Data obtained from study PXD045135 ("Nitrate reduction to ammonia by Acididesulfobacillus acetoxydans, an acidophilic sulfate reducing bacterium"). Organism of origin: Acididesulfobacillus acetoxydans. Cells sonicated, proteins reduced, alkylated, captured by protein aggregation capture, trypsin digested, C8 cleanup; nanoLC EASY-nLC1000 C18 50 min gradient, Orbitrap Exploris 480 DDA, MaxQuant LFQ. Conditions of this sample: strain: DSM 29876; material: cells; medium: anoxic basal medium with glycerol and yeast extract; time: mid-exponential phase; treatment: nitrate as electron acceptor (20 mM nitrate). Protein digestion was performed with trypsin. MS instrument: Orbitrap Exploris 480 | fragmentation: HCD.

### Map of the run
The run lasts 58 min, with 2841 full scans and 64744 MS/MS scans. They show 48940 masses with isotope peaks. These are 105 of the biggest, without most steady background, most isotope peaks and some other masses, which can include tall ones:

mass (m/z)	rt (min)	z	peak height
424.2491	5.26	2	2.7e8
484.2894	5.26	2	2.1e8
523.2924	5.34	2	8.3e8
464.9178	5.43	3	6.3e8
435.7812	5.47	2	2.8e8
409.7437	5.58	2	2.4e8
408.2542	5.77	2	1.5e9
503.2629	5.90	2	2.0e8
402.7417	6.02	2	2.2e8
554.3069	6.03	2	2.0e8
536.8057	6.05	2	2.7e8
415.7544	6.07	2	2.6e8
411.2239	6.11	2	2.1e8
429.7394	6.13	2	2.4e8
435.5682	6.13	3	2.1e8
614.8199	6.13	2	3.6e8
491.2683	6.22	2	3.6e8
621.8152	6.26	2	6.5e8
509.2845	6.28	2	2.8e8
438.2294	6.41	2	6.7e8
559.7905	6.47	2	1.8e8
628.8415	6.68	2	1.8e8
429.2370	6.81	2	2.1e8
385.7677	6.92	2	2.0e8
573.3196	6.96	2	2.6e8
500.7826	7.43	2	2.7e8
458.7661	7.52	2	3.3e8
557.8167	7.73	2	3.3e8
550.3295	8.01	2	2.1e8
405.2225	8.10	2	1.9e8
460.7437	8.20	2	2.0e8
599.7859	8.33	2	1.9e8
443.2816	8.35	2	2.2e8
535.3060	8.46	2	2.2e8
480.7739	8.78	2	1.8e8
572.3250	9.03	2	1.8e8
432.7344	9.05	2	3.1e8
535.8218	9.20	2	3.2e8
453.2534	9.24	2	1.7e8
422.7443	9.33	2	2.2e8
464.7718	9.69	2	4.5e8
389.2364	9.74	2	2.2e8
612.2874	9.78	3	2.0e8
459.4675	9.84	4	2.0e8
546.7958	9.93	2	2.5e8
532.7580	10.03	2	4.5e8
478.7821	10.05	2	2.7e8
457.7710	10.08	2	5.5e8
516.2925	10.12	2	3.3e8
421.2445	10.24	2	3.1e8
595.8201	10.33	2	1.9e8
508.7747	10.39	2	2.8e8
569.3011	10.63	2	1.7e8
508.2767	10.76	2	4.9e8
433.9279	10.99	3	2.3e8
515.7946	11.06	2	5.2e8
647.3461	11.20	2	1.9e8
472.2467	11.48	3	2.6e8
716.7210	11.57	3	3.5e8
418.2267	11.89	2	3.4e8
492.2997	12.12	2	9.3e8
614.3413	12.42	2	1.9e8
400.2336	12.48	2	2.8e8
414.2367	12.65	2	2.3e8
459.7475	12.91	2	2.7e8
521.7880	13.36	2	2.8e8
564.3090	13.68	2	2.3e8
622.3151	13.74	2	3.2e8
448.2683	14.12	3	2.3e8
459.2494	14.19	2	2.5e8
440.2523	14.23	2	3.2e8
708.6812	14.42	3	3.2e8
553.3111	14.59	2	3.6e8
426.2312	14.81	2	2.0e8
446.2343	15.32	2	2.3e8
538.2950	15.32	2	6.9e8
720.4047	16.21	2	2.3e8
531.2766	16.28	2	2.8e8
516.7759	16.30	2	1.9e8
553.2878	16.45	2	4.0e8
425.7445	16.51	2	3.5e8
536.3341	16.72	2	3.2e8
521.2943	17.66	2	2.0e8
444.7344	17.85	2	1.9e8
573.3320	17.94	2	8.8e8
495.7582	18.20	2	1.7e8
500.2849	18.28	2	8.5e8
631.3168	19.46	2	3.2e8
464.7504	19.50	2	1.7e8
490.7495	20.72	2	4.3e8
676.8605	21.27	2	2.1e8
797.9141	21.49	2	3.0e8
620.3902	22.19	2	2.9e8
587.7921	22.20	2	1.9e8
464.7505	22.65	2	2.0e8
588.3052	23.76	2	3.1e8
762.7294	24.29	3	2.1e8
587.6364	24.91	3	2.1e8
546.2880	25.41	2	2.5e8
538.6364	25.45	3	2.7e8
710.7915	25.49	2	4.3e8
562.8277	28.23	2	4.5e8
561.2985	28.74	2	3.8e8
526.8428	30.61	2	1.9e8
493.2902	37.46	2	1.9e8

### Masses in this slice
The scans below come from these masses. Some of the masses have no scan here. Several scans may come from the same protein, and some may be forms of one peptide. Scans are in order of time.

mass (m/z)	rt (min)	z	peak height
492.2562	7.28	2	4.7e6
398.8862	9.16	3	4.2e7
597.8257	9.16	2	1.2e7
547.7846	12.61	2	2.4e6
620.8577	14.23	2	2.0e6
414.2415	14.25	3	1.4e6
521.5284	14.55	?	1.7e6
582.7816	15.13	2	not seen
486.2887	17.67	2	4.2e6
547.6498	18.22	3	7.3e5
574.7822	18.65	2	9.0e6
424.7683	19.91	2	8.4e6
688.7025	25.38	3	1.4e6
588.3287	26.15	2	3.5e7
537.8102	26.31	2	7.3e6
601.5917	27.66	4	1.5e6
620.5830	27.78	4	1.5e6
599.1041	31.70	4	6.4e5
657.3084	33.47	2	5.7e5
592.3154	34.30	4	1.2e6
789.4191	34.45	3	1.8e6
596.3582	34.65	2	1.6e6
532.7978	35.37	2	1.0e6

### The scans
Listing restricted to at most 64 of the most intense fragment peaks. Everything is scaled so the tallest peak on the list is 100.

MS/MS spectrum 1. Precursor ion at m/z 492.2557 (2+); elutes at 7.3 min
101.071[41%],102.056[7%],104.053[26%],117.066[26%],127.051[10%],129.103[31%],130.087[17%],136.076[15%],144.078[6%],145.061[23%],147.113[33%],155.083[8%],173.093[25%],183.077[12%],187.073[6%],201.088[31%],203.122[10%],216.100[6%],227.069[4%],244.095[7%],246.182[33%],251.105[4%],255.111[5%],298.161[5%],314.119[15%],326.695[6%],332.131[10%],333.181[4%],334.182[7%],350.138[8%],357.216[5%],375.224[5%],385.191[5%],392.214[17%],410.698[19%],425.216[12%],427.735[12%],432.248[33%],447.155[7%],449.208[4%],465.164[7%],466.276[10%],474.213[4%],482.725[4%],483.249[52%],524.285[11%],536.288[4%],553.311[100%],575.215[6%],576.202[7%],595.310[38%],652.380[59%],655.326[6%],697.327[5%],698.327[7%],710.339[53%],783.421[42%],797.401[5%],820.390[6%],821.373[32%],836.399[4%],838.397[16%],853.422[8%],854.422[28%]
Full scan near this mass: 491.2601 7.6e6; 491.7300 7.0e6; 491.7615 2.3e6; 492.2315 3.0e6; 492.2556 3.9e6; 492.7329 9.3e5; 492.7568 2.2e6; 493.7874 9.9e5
Peptide call: EAMVSYRK (prob. 99%)
Source protein: Proline--tRNA ligase (proS, A0A8S0WQD2)
Peaks accounted for: 102.056 = a1; 104.053 = imm. M; 129.103 = y1-H2O; 130.087 = y1-NH3; 136.076 = imm. Y; 147.113 = y1; 173.093 = a2; 183.077 = b2-H2O; 201.088 = b2; 251.105 = internal-SY; 314.119 = b3-H2O; 326.695 = y5(2+); 332.131 = b3; 392.214 = y6(2+); 427.735 = y7(2+); 466.276 = y3; 483.249 = prec-H2O(2+); 536.288 = y4-NH3; 553.311 = y4; 652.380 = y5; 783.421 = y6
Probably mixed in: GSQDYGEVK [z=2] - 145.061 = b2; 246.182 = y2; 375.224 = y3; 432.248 = y4; 595.310 = y5; 710.339 = y6; 838.397 = y7

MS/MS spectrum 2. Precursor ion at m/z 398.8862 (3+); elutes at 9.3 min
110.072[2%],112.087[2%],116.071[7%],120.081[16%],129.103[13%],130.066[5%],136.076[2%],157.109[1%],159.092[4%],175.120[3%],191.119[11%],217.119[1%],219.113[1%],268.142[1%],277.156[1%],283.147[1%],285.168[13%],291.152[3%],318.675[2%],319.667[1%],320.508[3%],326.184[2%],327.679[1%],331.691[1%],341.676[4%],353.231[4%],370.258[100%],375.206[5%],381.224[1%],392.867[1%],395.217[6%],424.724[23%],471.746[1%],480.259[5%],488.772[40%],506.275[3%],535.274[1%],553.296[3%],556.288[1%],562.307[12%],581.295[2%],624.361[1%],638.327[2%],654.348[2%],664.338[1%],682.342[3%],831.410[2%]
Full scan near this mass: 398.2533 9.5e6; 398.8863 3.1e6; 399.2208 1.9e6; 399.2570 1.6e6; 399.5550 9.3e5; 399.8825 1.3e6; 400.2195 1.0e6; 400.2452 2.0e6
Peptide call: AFKGERPSFR (prob. 99%)
Source protein: Uncharacterized protein (DEACI_1315, A0A8S0WF46)
Peaks accounted for: 112.087 = imm. R-NH3; 120.081 = imm. F; 157.109 = y1-H2O; 175.120 = y1; 191.119 = a2; 219.113 = b2; 326.184 = y8(3+); 331.691 = y5(2+); 375.206 = y9(3+); 424.724 = y7(2+); 480.259 = y8-NH3(2+); 488.772 = y8(2+); 506.275 = y4; 553.296 = y9-H2O(2+); 562.307 = y9(2+); 831.410 = y7-NH3

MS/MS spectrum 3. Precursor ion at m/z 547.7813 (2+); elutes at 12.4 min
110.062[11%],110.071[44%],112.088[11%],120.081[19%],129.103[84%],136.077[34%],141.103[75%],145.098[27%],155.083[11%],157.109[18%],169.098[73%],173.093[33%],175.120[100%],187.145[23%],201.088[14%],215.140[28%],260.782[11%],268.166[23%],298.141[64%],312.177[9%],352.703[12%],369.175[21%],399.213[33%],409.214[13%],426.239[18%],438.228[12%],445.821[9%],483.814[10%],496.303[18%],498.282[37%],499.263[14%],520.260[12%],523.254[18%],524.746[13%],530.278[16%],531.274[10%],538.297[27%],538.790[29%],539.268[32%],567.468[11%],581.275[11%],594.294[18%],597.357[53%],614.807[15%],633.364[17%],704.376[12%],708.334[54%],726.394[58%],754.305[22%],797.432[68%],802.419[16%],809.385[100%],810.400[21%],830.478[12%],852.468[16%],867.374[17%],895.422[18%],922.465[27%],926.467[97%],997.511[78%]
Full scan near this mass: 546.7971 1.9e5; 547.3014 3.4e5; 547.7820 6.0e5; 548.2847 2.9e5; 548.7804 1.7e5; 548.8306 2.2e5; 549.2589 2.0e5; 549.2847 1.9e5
Peptide call: PAEAEVVSHR (prob. 90%)
Source protein: Proline--tRNA ligase (proS, A0A8S0WQD2)
Peaks accounted for: 110.071 = imm. H; 112.088 = imm. R-NH3; 141.103 = a2; 157.109 = y1-H2O; 169.098 = b2; 173.093 = internal-AE-CO; 175.120 = y1; 201.088 = internal-AE; 298.141 = b3; 312.177 = y2; 369.175 = b4; 399.213 = y3; 498.282 = y4; 499.263 = y9(2+); 539.268 = prec-NH3(2+); 597.357 = y5; 726.394 = y6; 797.432 = y7; 926.467 = y8; 997.511 = y9

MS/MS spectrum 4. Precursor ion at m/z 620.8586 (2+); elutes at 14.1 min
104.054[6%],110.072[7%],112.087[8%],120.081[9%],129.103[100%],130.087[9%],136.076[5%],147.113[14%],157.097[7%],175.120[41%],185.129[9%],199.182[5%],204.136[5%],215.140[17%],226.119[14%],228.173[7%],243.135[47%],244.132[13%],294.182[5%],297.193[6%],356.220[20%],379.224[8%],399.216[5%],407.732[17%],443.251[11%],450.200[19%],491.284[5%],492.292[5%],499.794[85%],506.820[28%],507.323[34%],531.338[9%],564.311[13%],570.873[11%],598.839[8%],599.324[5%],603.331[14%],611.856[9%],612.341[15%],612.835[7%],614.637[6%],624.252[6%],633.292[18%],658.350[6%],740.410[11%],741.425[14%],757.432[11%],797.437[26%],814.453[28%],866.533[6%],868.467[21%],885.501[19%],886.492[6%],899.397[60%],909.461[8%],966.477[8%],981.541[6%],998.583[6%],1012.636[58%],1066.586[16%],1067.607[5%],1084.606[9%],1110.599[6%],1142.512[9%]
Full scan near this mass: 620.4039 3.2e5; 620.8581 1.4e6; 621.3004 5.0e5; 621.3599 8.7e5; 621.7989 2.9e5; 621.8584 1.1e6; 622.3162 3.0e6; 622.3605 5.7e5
Peptide call: LELAGPETVRR (prob. 99%)
Source protein: Proline--tRNA ligase (proS, A0A8S0WQD2)
Peaks accounted for: 112.087 = imm. R-NH3; 175.120 = y1; 185.129 = internal-LA; 215.140 = a2; 226.119 = internal-AGP; 243.135 = b2; 356.220 = b3; 379.224 = y6(2+); 399.216 = y7-NH3(2+); 407.732 = y7(2+); 443.251 = y8(2+); 491.284 = y9-NH3(2+); 499.794 = y9(2+); 531.338 = y4; 564.311 = y10(2+); 611.856 = prec-H2O(2+); 612.341 = prec-NH3(2+); 740.410 = y6-NH3; 757.432 = y6; 797.437 = y7-NH3; 814.453 = y7; 868.467 = y8-NH3; 885.501 = y8; 981.541 = y9-NH3; 998.583 = y9; 1066.586 = b10; 1110.599 = y10-NH3

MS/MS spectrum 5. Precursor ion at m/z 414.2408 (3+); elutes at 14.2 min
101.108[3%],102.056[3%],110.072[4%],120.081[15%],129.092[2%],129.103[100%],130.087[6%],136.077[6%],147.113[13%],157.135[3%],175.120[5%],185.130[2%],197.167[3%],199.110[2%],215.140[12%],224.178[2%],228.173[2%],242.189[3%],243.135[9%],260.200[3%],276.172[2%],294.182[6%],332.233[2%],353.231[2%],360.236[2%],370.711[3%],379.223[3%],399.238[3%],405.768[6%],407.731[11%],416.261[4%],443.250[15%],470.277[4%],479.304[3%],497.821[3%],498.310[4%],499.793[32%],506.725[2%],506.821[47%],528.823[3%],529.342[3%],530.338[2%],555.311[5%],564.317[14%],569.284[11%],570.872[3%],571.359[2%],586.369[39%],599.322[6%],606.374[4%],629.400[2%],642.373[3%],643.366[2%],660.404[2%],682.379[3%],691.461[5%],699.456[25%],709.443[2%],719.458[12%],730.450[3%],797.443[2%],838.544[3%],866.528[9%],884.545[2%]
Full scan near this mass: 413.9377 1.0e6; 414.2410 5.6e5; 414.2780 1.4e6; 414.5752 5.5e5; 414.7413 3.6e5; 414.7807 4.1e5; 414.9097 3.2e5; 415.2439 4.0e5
Same neutral mass as scan 4, in a different charge state and at about the same time. Recurring here: scan 4's b2, y1, y6(2+), y7(2+), y8(2+), y9(2+) and y10(2+).
Peptide call: LELAGPETVRR (prob. 99%)
Source protein: Proline--tRNA ligase (proS, A0A8S0WQD2)
Peaks accounted for: 102.056 = imm. E; 175.120 = y1; 215.140 = a2; 243.135 = b2; 370.711 = y6-NH3(2+); 379.223 = y6(2+); 407.731 = y7(2+); 443.250 = y8(2+); 499.793 = y9(2+); 555.311 = y10-H2O(2+); 564.317 = y10(2+); 642.373 = y5-H2O

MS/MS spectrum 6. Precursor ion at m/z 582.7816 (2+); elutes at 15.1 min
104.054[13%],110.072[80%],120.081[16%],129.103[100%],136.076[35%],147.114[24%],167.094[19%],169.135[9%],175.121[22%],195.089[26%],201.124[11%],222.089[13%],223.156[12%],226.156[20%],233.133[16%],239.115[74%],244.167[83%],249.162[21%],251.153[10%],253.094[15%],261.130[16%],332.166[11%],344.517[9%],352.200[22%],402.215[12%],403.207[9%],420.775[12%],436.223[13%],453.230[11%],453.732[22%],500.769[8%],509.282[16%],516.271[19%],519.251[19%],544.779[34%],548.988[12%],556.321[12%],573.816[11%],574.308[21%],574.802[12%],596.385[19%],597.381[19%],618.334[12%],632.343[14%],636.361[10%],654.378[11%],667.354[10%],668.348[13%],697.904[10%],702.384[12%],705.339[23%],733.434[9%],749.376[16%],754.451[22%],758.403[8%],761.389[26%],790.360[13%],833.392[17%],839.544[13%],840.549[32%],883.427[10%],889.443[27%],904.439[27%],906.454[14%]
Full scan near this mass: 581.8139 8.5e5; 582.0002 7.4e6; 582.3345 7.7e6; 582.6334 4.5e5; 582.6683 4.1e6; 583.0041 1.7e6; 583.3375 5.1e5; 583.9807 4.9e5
Peptide call: M(+15.99)LAQGWSAER (prob. 90%)
Source protein: Exonuclease (DEACI_1594, A0A8S0W895)
Peaks accounted for: 104.054 = imm. M; 175.121 = y1; 233.133 = a2; 261.130 = b2; 332.166 = b3; 705.339 = y6; 790.360 = b7; 833.392 = y7; 904.439 = y8

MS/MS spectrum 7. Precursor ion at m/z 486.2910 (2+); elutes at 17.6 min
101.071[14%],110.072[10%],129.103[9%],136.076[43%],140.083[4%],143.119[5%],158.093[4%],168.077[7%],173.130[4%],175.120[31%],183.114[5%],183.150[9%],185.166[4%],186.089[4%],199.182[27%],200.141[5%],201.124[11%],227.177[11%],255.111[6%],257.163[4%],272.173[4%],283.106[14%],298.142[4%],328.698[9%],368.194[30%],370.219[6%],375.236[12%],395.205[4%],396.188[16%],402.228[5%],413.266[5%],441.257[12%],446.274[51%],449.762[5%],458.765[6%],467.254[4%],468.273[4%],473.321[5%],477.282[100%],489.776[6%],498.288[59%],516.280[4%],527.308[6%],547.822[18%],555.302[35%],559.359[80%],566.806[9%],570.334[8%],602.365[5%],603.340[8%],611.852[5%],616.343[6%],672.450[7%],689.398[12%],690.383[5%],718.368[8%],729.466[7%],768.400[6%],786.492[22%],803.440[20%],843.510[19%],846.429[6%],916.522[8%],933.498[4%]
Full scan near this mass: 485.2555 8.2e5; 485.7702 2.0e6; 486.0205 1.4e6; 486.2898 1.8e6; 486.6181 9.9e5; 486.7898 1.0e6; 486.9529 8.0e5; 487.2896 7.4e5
Peptide call: QGGGILATVR (prob. 99%)
Source protein: Imidazolonepropionase (hutI, A0A8S0X3M5)
Peaks accounted for: 101.071 = a1; 158.093 = a2; 168.077 = b2-H2O; 173.130 = internal-TV-CO; 175.120 = y1; 183.114 = internal-TV-H2O; 186.089 = b2; 201.124 = internal-TV; 257.163 = y2-NH3; 283.106 = b4-NH3; 375.236 = y3; 395.205 = b5-H2O; 396.188 = b5-NH3; 446.274 = y4; 477.282 = prec-H2O(2+); 559.359 = y5; 672.450 = y6; 729.466 = y7; 786.492 = y8; 843.510 = y9
Probably mixed in: LIVTDINSEAVKR [z=3] - 227.177 = b2; 473.321 = y4; 602.365 = y5; 689.398 = y6; 803.440 = y7; 916.522 = y8

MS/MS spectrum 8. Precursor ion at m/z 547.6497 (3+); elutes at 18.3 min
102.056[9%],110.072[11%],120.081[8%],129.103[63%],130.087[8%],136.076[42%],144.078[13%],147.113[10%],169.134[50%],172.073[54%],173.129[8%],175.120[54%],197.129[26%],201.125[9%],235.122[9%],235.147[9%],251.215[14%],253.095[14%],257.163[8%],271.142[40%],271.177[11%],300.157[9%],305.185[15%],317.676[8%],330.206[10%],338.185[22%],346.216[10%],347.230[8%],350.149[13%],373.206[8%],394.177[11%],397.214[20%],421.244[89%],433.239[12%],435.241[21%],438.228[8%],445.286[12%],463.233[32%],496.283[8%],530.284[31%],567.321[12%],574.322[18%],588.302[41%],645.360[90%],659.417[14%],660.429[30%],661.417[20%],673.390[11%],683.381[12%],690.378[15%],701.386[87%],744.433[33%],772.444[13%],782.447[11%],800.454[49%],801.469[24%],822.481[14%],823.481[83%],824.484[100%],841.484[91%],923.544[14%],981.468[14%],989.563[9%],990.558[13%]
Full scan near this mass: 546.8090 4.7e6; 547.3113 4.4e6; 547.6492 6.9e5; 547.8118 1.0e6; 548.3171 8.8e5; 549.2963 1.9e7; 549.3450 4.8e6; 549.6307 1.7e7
Peptide call: KTGATELVPVAEVAQK (prob. 99%)
Source protein: Proline--tRNA ligase (proS, A0A8S0WQD2)
Peaks accounted for: 102.056 = imm. E; 129.103 = y1-H2O; 130.087 = y1-NH3; 147.113 = y1; 257.163 = y2-H2O; 300.157 = internal-VAE; 421.244 = y8(2+); 574.322 = y5; 588.302 = b6; 645.360 = y6; 673.390 = a7; 683.381 = b7-H2O; 701.386 = b7; 744.433 = y7; 782.447 = b8-H2O; 800.454 = b8; 841.484 = y8

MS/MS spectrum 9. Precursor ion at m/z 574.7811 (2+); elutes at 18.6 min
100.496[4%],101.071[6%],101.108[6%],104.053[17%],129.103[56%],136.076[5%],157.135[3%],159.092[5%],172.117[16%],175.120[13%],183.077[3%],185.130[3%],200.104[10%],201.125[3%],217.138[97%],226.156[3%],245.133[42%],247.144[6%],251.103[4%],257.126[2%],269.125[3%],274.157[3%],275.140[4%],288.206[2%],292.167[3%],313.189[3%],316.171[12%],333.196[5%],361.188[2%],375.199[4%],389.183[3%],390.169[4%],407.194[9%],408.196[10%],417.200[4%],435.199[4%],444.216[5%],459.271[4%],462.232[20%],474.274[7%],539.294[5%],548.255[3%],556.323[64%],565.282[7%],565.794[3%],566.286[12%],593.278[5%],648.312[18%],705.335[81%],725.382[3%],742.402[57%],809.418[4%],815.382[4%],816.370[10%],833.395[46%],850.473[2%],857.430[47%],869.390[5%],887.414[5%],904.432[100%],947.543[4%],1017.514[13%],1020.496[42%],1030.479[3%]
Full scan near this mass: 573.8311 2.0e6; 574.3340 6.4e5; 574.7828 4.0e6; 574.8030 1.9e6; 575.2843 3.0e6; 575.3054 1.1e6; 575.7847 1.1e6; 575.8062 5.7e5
Compared with scan 6, the neutral mass is about 16.00 Da lighter. The peaks in common include scan 6's y1, y6, y7 and y8. Moved by the same mass: that scan's b2 to 245.133, b3 to 316.171.
Peptide call: MLAQGWSAER (prob. 99%)
Source protein: Exonuclease (DEACI_1594, A0A8S0W895)
Peaks accounted for: 101.071 = imm. Q; 104.053 = imm. M; 157.135 = internal-LA-CO; 159.092 = imm. W; 175.120 = y1; 185.130 = internal-LA; 200.104 = internal-AQ; 217.138 = a2; 245.133 = b2; 257.126 = internal-AQG; 313.189 = internal-LAQ; 316.171 = b3; 375.199 = y3; 408.196 = y7-H2O(2+); 417.200 = y7(2+); 444.216 = y4-H2O; 462.232 = y4; 648.312 = y5; 705.335 = y6; 815.382 = y7-H2O; 816.370 = y7-NH3; 833.395 = y7; 887.414 = y8-NH3; 904.432 = y8; 1017.514 = y9
Probably mixed in: KYDWPGNIR [z=2] - 288.206 = y2; 292.167 = b2; 407.194 = b3; 459.271 = y4; 556.323 = y5; 593.278 = b4; 742.402 = y6; 857.430 = y7; 1020.496 = y8

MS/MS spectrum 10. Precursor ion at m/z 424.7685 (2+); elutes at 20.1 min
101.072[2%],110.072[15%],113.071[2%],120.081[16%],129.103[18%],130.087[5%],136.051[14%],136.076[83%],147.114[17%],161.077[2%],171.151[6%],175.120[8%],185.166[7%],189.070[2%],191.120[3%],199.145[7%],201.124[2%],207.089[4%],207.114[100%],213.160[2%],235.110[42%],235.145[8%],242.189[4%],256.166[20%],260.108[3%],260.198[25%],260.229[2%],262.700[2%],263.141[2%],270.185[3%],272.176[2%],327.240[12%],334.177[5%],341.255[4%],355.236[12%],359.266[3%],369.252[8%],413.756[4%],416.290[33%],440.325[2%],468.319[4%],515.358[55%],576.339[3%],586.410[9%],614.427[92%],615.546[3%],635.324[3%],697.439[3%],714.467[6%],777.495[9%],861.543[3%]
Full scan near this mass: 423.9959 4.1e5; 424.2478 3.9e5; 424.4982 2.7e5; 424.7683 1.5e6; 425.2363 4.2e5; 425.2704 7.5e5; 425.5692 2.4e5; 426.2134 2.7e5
Peptide call: AYVVGVLK (prob. 99%)
Source protein: Tryptophan--tRNA ligase (trpS, A0A8S0XAT2)
Peaks accounted for: 129.103 = y1-H2O; 130.087 = y1-NH3; 136.076 = imm. Y; 147.114 = y1; 171.151 = internal-VV-CO; 185.166 = internal-VL-CO; 199.145 = internal-VV; 207.114 = a2; 213.160 = internal-VL; 235.110 = b2; 235.145 = internal-YV-CO; 242.189 = y2-H2O; 256.166 = internal-VVG; 260.198 = y2; 263.141 = internal-YV; 334.177 = b3; 341.255 = y3-H2O; 355.236 = internal-VVGV; 359.266 = y3; 369.252 = internal-VGVL; 416.290 = y4; 515.358 = y5; 614.427 = y6; 777.495 = y7

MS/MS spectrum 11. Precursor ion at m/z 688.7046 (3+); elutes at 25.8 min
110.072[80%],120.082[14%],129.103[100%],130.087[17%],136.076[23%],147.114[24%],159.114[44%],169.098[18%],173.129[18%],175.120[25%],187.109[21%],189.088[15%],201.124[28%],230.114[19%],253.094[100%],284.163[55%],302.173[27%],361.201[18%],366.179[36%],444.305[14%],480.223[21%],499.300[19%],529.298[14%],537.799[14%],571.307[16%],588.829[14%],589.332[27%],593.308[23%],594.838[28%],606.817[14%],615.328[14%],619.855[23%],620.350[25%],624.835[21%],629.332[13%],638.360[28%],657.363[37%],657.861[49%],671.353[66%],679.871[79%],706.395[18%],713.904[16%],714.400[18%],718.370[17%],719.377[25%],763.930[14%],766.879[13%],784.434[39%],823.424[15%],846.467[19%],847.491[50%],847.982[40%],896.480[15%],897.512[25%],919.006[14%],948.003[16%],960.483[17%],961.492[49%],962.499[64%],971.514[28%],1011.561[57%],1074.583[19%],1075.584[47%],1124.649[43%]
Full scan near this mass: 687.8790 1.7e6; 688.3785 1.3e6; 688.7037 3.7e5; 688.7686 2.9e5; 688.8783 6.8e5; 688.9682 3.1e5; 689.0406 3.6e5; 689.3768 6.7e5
Peptide call: no reliable match

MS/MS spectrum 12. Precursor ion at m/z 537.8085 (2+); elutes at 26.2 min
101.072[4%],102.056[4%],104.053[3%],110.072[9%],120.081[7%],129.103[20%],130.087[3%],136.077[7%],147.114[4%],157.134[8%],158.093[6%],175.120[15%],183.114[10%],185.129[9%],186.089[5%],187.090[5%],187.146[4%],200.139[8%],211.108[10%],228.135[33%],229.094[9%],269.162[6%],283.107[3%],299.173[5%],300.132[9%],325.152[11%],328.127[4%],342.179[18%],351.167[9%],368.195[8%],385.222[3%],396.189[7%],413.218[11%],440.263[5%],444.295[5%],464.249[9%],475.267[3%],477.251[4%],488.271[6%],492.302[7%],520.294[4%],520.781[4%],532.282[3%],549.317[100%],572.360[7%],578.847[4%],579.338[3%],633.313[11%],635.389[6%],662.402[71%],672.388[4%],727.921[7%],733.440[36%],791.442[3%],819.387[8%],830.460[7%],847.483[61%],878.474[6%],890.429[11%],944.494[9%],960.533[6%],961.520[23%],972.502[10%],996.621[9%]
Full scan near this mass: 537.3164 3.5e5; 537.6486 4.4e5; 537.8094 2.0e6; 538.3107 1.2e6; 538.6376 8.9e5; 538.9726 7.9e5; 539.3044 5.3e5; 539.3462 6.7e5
Peptide call: LNNALGGFIR (prob. 99%)
Source protein: Proline--tRNA ligase (proS, A0A8S0WQD2)
Peaks accounted for: 120.081 = imm. F; 157.134 = internal-AL-CO; 158.093 = y1-NH3; 175.120 = y1; 185.129 = internal-AL; 186.089 = internal-NA; 200.139 = a2; 211.108 = b2-NH3; 228.135 = b2; 229.094 = internal-NN; 299.173 = internal-NAL; 300.132 = internal-NNA; 325.152 = b3-NH3; 342.179 = b3; 385.222 = a4; 396.189 = b4-NH3; 413.218 = b4; 475.267 = y4-NH3; 549.317 = y5; 662.402 = y6; 733.440 = y7; 830.460 = y8-NH3; 847.483 = y8; 944.494 = y9-NH3; 961.520 = y9

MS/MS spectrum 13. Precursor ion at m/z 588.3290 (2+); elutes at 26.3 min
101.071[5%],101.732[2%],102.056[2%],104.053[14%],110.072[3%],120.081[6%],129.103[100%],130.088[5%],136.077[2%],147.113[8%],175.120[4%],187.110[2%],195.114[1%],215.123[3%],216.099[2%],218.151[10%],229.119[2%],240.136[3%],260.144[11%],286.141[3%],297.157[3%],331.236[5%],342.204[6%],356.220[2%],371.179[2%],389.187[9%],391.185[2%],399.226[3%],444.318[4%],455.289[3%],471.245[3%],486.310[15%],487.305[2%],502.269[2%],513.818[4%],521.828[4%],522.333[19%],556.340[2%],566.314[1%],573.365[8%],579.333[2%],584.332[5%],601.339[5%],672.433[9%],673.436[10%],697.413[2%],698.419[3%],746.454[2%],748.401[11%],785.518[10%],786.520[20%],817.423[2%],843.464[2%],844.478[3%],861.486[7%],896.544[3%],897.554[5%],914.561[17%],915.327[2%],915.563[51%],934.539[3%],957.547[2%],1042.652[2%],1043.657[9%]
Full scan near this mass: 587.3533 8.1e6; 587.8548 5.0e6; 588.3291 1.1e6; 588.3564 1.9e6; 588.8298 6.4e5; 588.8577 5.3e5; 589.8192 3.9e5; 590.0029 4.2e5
Peptide call: VSQLFDPTLR (prob. 90%)
Source protein: Proline--tRNA ligase (proS, A0A8S0WQD2)
Peaks accounted for: 101.071 = imm. Q; 120.081 = imm. F; 175.120 = y1; 187.110 = b2; 297.157 = b3-H2O; 486.310 = y4; 579.333 = prec-H2O(2+); 601.339 = y5; 748.401 = y6; 843.464 = y7-H2O; 844.478 = y7-NH3; 861.486 = y7
Probably mixed in: MKELVELLAK [z=2] - 147.113 = y1; 218.151 = y2; 260.144 = b2; 331.236 = y3; 389.187 = b3; 573.365 = y5; 672.433 = y6; 785.518 = y7; 914.561 = y8

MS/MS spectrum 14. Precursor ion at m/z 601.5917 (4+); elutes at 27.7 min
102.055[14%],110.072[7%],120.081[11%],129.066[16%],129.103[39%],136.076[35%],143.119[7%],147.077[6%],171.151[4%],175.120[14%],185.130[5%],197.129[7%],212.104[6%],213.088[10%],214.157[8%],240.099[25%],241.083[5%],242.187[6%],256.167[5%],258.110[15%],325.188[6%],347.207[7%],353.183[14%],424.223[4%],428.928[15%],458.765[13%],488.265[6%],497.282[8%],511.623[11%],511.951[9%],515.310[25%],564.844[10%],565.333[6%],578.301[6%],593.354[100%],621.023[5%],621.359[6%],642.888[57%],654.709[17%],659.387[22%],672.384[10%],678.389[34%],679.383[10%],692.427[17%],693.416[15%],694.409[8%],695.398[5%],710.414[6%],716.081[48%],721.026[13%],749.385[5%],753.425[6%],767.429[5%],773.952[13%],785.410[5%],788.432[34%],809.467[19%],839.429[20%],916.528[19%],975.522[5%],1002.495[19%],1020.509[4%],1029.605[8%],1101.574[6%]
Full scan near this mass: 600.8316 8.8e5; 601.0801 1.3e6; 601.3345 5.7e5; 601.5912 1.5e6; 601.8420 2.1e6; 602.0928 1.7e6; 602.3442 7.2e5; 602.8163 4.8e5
Peptide call: EQLATDKAYVVGVLKEGAEKVR (prob. 99%)
Source protein: Tryptophan--tRNA ligase (trpS, A0A8S0XAT2)
Peaks accounted for: 102.055 = a1; 129.066 = internal-GA; 136.076 = imm. Y; 175.120 = y1; 185.130 = internal-LA; 240.099 = b2-H2O; 241.083 = b2-NH3; 242.187 = internal-LK; 256.167 = internal-VVG; 258.110 = b2; 353.183 = b3-H2O; 424.223 = b4-H2O; 428.928 = y12(3+); 458.765 = y8(2+); 515.310 = y9(2+); 564.844 = y10(2+); 593.354 = y11(2+); 621.023 = y17(3+); 621.359 = y17(3+)+i; 642.888 = y12(2+); 654.709 = y18(3+); 659.387 = y6; 678.389 = y19(3+); 692.427 = y13(2+); 716.081 = y20(3+); 773.952 = y14(2+); 788.432 = y7; 809.467 = y15(2+); 839.429 = b8-H2O; 916.528 = y8; 1002.495 = b9-H2O; 1020.509 = b9; 1029.605 = y9; 1101.574 = b10-H2O

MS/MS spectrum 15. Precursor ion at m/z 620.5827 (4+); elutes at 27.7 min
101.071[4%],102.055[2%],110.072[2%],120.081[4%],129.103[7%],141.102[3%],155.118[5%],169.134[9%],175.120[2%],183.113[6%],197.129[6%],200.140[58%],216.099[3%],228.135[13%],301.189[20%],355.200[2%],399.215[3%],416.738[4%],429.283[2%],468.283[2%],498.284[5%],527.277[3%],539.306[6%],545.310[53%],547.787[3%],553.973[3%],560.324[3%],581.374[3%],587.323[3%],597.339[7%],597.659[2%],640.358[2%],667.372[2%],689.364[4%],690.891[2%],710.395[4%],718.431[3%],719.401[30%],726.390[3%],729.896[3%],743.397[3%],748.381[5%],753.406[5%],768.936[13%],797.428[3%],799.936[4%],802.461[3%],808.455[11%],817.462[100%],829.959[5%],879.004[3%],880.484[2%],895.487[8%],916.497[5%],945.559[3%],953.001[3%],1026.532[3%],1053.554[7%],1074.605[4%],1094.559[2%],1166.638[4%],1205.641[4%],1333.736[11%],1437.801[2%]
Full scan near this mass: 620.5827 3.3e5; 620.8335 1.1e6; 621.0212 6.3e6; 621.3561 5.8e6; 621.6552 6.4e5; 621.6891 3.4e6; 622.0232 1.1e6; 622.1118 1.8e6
Against scan 3, this peptide measures about 1384.75 Da heavier. Shared peaks include scan 3's y1, y3, y4, y6 and y7.
Peptide call: VSQLFDPTLREVPAEAEVVSHR (prob. 90%)
Source protein: Proline--tRNA ligase (proS, A0A8S0WQD2)
Peaks accounted for: 101.071 = imm. Q; 102.055 = imm. E; 110.072 = imm. H; 120.081 = imm. F; 175.120 = y1; 399.215 = y3; 498.284 = y4; 547.787 = y10(2+); 597.339 = y5; 726.390 = y6; 797.428 = y7; 895.487 = y16(2+); 953.001 = y17(2+); 1026.532 = y18(2+); 1094.559 = y10
Probably mixed in: NIPVGTLLHNIEMKPGK [z=3] - 228.135 = b2; 301.189 = y3; 429.283 = y4; 560.324 = y5; 689.364 = y6; 916.497 = y8; 945.559 = b9; 1053.554 = y9; 1166.638 = y10; 1437.801 = y13

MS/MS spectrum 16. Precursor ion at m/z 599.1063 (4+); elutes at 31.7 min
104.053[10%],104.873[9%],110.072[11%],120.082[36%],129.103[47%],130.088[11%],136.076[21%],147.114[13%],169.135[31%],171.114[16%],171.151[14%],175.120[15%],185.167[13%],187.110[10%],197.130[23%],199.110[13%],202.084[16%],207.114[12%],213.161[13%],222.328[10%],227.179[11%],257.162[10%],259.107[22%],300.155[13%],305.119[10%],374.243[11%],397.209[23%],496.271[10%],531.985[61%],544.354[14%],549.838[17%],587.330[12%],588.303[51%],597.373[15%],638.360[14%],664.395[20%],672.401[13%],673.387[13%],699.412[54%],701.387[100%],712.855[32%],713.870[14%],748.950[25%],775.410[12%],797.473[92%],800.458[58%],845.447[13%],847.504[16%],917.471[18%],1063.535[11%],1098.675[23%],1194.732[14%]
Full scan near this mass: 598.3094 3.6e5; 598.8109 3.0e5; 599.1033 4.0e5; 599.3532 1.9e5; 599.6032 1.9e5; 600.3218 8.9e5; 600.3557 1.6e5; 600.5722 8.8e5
Against scan 8, this peptide measures about 752.47 Da heavier. Shared peaks include that scan's b6, b7, b8 and y1. Shifted by that mass, divided by the ion's charge: scan 8's y8(2+) to 797.473 (y15(2+) here).
Peptide call: KTGATELVPVAEVAQKVQGIVQK (prob. 90%)
Source protein: Proline--tRNA ligase (proS, A0A8S0WQD2)
Peaks accounted for: 129.103 = y1-H2O; 130.088 = y1-NH3; 147.114 = y1; 169.135 = internal-VP-CO; 171.114 = internal-VA; 185.167 = internal-LV-CO; 197.130 = internal-VP; 213.161 = internal-LV; 257.162 = y2-H2O; 300.155 = internal-VAE; 374.243 = y3; 397.209 = internal-PVAE; 531.985 = y15(3+); 544.354 = y5; 549.838 = y10(2+); 588.303 = b6; 672.401 = y6; 699.412 = y13(2+); 701.387 = b7; 748.950 = y14(2+); 797.473 = y15(2+); 800.458 = b8; 1098.675 = y10

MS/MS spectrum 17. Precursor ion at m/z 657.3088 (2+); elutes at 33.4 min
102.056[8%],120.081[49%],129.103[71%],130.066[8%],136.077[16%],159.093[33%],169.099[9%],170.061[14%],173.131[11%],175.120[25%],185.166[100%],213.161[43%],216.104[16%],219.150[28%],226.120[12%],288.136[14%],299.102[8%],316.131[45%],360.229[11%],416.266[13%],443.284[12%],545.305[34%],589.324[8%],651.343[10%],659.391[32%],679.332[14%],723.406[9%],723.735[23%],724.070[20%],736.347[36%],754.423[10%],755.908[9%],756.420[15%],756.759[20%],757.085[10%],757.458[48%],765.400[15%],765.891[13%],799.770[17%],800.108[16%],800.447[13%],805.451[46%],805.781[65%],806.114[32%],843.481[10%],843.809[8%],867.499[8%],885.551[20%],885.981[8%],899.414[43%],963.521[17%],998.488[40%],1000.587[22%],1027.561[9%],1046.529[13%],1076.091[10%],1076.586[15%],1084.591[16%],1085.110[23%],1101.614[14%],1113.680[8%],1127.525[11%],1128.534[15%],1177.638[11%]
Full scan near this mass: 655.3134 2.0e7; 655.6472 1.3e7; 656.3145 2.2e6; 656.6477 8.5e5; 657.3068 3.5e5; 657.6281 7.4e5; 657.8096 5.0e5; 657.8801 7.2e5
Peptide call: WEVYGPEMFR (prob. 99%)
Source protein: Proline--tRNA ligase (proS, A0A8S0WQD2)
Peaks accounted for: 102.056 = imm. E; 120.081 = imm. F; 136.077 = imm. Y; 159.093 = imm. W; 175.120 = y1; 288.136 = a2; 316.131 = b2; 679.332 = y5; 736.347 = y6; 899.414 = y7; 998.488 = y8; 1127.525 = y9; 1128.534 = y9+i
Probably mixed in: VIFVNKLDRENANLDKVLEQLR [z=4] - 213.161 = b2; 360.229 = b3; 416.266 = y3; 545.305 = y4; 757.458 = y6; 885.551 = y7; 1000.587 = y8

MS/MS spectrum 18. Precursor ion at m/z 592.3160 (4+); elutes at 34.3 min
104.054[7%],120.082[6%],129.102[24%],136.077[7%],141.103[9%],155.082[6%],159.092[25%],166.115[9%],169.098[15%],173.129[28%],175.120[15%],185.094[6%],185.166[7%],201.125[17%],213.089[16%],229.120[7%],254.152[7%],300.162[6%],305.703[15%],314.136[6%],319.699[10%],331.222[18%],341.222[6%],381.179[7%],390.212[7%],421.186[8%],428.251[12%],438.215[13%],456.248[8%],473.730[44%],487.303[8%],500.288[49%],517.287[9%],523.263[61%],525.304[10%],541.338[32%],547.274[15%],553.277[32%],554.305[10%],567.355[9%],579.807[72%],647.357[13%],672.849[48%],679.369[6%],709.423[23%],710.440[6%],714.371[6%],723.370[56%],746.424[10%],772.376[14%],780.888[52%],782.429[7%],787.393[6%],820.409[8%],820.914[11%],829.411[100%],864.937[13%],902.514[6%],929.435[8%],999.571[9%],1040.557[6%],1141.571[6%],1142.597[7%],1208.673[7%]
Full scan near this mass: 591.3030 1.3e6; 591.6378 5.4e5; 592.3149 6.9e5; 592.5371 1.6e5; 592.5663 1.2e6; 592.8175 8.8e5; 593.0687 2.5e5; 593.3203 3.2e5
Peptide call: LKDLAPAPDTWLVAWGDADRR (prob. 98%)
Source protein: Exonuclease (DEACI_1594, A0A8S0W895)
Peaks accounted for: 141.103 = internal-AP-CO; 159.092 = imm. W; 166.115 = y2(2+); 169.098 = internal-AP; 175.120 = y1; 185.094 = internal-PD-CO; 201.125 = internal-DL-CO; 213.089 = internal-PD; 229.120 = internal-DL; 314.136 = internal-PDT; 319.699 = b6(2+); 331.222 = y2; 381.179 = internal-PAPD; 428.251 = internal-KDLA; 438.215 = y7(2+); 473.730 = y8(2+); 500.288 = internal-TWLV; 517.287 = y4; 523.263 = y9(2+); 541.338 = b5; 553.277 = y14(3+); 579.807 = y10(2+); 672.849 = y11(2+); 709.423 = b7; 714.371 = y12-H2O(2+); 723.370 = y12(2+); 746.424 = b14(2+); 772.376 = y13-NH3(2+); 780.888 = y13(2+); 820.409 = y14-H2O(2+); 820.914 = y14-H2O(2+)+i; 829.411 = y14(2+); 864.937 = y15(2+); 929.435 = y8-NH3; 1141.571 = y10-NH3
Probably mixed in: ALPGVVLIMDR [z=2] - 421.186 = y3; 647.357 = y5; 902.514 = y8; 999.571 = y9

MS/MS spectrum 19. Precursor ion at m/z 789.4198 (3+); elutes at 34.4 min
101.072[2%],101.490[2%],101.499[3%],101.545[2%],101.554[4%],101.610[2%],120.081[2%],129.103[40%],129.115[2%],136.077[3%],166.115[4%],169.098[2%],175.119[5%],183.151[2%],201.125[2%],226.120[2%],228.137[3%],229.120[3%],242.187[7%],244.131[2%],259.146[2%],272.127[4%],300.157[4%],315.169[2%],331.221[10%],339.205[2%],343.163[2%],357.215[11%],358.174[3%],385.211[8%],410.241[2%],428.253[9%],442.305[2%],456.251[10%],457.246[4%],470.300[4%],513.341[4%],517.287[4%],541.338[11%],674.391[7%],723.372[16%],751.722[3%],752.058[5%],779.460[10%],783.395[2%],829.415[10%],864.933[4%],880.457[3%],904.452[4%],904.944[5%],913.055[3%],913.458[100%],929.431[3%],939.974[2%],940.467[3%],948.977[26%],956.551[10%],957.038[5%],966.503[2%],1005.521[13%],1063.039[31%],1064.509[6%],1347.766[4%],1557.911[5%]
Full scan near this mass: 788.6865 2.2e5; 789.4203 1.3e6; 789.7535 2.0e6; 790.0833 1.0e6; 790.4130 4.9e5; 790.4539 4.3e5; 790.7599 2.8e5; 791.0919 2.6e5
Same neutral mass as scan 18, in a different charge state and at about the same time. Shared peaks include scan 18's b5, y1, y2, y2(2+), y4, y12(2+), y14(2+) and y15(2+).
Peptide call: LKDLAPAPDTWLVAWGDADRR (prob. 99%)
Source protein: Exonuclease (DEACI_1594, A0A8S0W895)
Peaks accounted for: 129.115 = imm. R; 166.115 = y2(2+); 169.098 = internal-AP; 175.119 = y1; 201.125 = internal-DL-CO; 229.120 = internal-DL; 242.187 = b2; 244.131 = internal-KD; 259.146 = y4(2+); 300.157 = internal-DLA; 331.221 = y2; 339.205 = b3-H2O; 357.215 = b3; 428.253 = internal-KDLA; 442.305 = a4; 470.300 = b4; 513.341 = a5; 517.287 = y4; 541.338 = b5; 723.372 = y12(2+); 751.722 = y20(3+); 752.058 = y20(3+)+i; 829.415 = y14(2+); 864.933 = y15(2+); 904.452 = y16-H2O(2+); 904.944 = y16-NH3(2+); 913.458 = y16(2+); 929.431 = y8-NH3; 939.974 = y17-H2O(2+); 940.467 = y17-NH3(2+); 948.977 = y17(2+); 1005.521 = y18(2+); 1063.039 = y19(2+)

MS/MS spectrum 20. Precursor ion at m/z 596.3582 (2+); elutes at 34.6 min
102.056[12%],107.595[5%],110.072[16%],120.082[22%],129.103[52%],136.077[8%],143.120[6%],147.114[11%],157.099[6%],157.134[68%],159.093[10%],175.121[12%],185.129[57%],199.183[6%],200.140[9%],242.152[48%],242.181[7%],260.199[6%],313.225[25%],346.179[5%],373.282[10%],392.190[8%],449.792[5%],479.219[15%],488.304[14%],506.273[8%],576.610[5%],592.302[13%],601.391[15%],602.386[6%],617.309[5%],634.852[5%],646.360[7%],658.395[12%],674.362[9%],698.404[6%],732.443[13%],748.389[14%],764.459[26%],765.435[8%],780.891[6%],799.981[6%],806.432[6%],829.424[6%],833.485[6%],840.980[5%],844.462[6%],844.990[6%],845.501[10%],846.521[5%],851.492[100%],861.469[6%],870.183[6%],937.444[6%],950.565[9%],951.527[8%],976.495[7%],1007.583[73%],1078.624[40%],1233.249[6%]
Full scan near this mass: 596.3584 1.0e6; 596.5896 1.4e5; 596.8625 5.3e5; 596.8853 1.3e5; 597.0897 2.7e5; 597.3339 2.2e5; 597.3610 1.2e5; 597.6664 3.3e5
Peptide call: LAGVSYLDILK (prob. 99%)
Source protein: Imidazolonepropionase (hutI, A0A8S0X3M5)
Peaks accounted for: 129.103 = y1-H2O; 136.077 = imm. Y; 147.114 = y1; 157.099 = internal-GV; 157.134 = a2; 185.129 = b2; 242.152 = b3; 260.199 = y2; 373.282 = y3; 479.219 = internal-SYLD; 488.304 = y4; 601.391 = y5; 764.459 = y6; 833.485 = y7-H2O; 851.492 = y7; 950.565 = y8; 1007.583 = y9; 1078.624 = y10

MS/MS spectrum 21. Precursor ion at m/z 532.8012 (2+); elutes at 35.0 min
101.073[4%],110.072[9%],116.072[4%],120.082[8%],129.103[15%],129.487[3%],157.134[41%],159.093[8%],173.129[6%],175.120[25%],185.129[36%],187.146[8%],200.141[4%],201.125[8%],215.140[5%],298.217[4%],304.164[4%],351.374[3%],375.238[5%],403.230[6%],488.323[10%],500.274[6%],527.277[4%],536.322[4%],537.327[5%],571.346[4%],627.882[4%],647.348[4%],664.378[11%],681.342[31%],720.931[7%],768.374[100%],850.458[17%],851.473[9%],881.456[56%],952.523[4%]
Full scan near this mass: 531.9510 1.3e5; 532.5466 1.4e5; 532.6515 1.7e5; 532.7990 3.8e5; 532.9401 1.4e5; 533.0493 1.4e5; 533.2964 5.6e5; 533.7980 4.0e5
Peptide call: LTWQTFLR (prob. 98%)
Source protein: Uncharacterized protein (DEACI_1315, A0A8S0WF46)
Peaks accounted for: 101.073 = imm. Q; 120.082 = imm. F; 159.093 = imm. W; 175.120 = y1; 187.146 = a2; 215.140 = b2; 536.322 = y4; 664.378 = y5; 850.458 = y6
Probably mixed in: ALISFMLDR [z=2] - 185.129 = b2; 403.230 = y3; 681.342 = y5; 768.374 = y6; 881.456 = y7

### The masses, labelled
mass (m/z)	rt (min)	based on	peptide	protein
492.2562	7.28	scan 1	EAMVSYRK	proS
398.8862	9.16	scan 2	AFKGERPSFR	Uncharacterized protein (A0A8S0WF46)
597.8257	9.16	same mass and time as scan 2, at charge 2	AFKGERPSFR	Uncharacterized protein (A0A8S0WF46)
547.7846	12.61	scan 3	PAEAEVVSHR	proS
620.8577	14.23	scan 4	LELAGPETVRR	proS
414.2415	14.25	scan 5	LELAGPETVRR	proS
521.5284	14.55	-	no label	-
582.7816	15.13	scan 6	M(+15.99)LAQGWSAER	Exonuclease (A0A8S0W895)
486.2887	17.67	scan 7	QGGGILATVR	hutI
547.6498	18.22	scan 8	KTGATELVPVAEVAQK	proS
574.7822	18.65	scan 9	MLAQGWSAER	Exonuclease (A0A8S0W895)
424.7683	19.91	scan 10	AYVVGVLK	trpS
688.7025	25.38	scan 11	no label	-
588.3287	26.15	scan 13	VSQLFDPTLR	proS
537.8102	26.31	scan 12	LNNALGGFIR	proS
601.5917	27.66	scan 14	EQLATDKAYVVGVLKEGAEKVR	trpS
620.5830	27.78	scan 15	VSQLFDPTLREVPAEAEVVSHR	proS
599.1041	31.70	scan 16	KTGATELVPVAEVAQKVQGIVQK	proS
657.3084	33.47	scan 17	WEVYGPEMFR	proS
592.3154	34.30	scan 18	LKDLAPAPDTWLVAWGDADRR	Exonuclease (A0A8S0W895)
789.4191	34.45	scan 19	LKDLAPAPDTWLVAWGDADRR	Exonuclease (A0A8S0W895)
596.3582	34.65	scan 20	LAGVSYLDILK	hutI
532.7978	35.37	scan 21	LTWQTFLR	Uncharacterized protein (A0A8S0WF46)

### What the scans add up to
- Scans 1, 3, 4, 5, 8, 12, 13, 15, 16 and 17: 9 peptides of Proline--tRNA ligase (proS, A0A8S0WQD2). These scans cover residues 3-24, 86-95, 169-176, 306-326 and 548-570 of its 574 residues.
- Scans 2 and 21: 2 peptides of Uncharacterized protein (DEACI_1315, A0A8S0WF46). These scans cover residues 9-16 and 142-151 of its 398 residues.
- Scans 6, 9, 18 and 19: 2 peptides of Exonuclease (DEACI_1594, A0A8S0W895). These scans cover residues 80-100 and 171-180 of its 198 residues.
- Scans 7 and 20: 2 peptides of Imidazolonepropionase (hutI, A0A8S0X3M5). These scans cover residues 101-121 of its 415 residues.
- Scans 10 and 14: 2 peptides of Tryptophan--tRNA ligase (trpS, A0A8S0XAT2). These scans cover residues 282-303 of its 324 residues.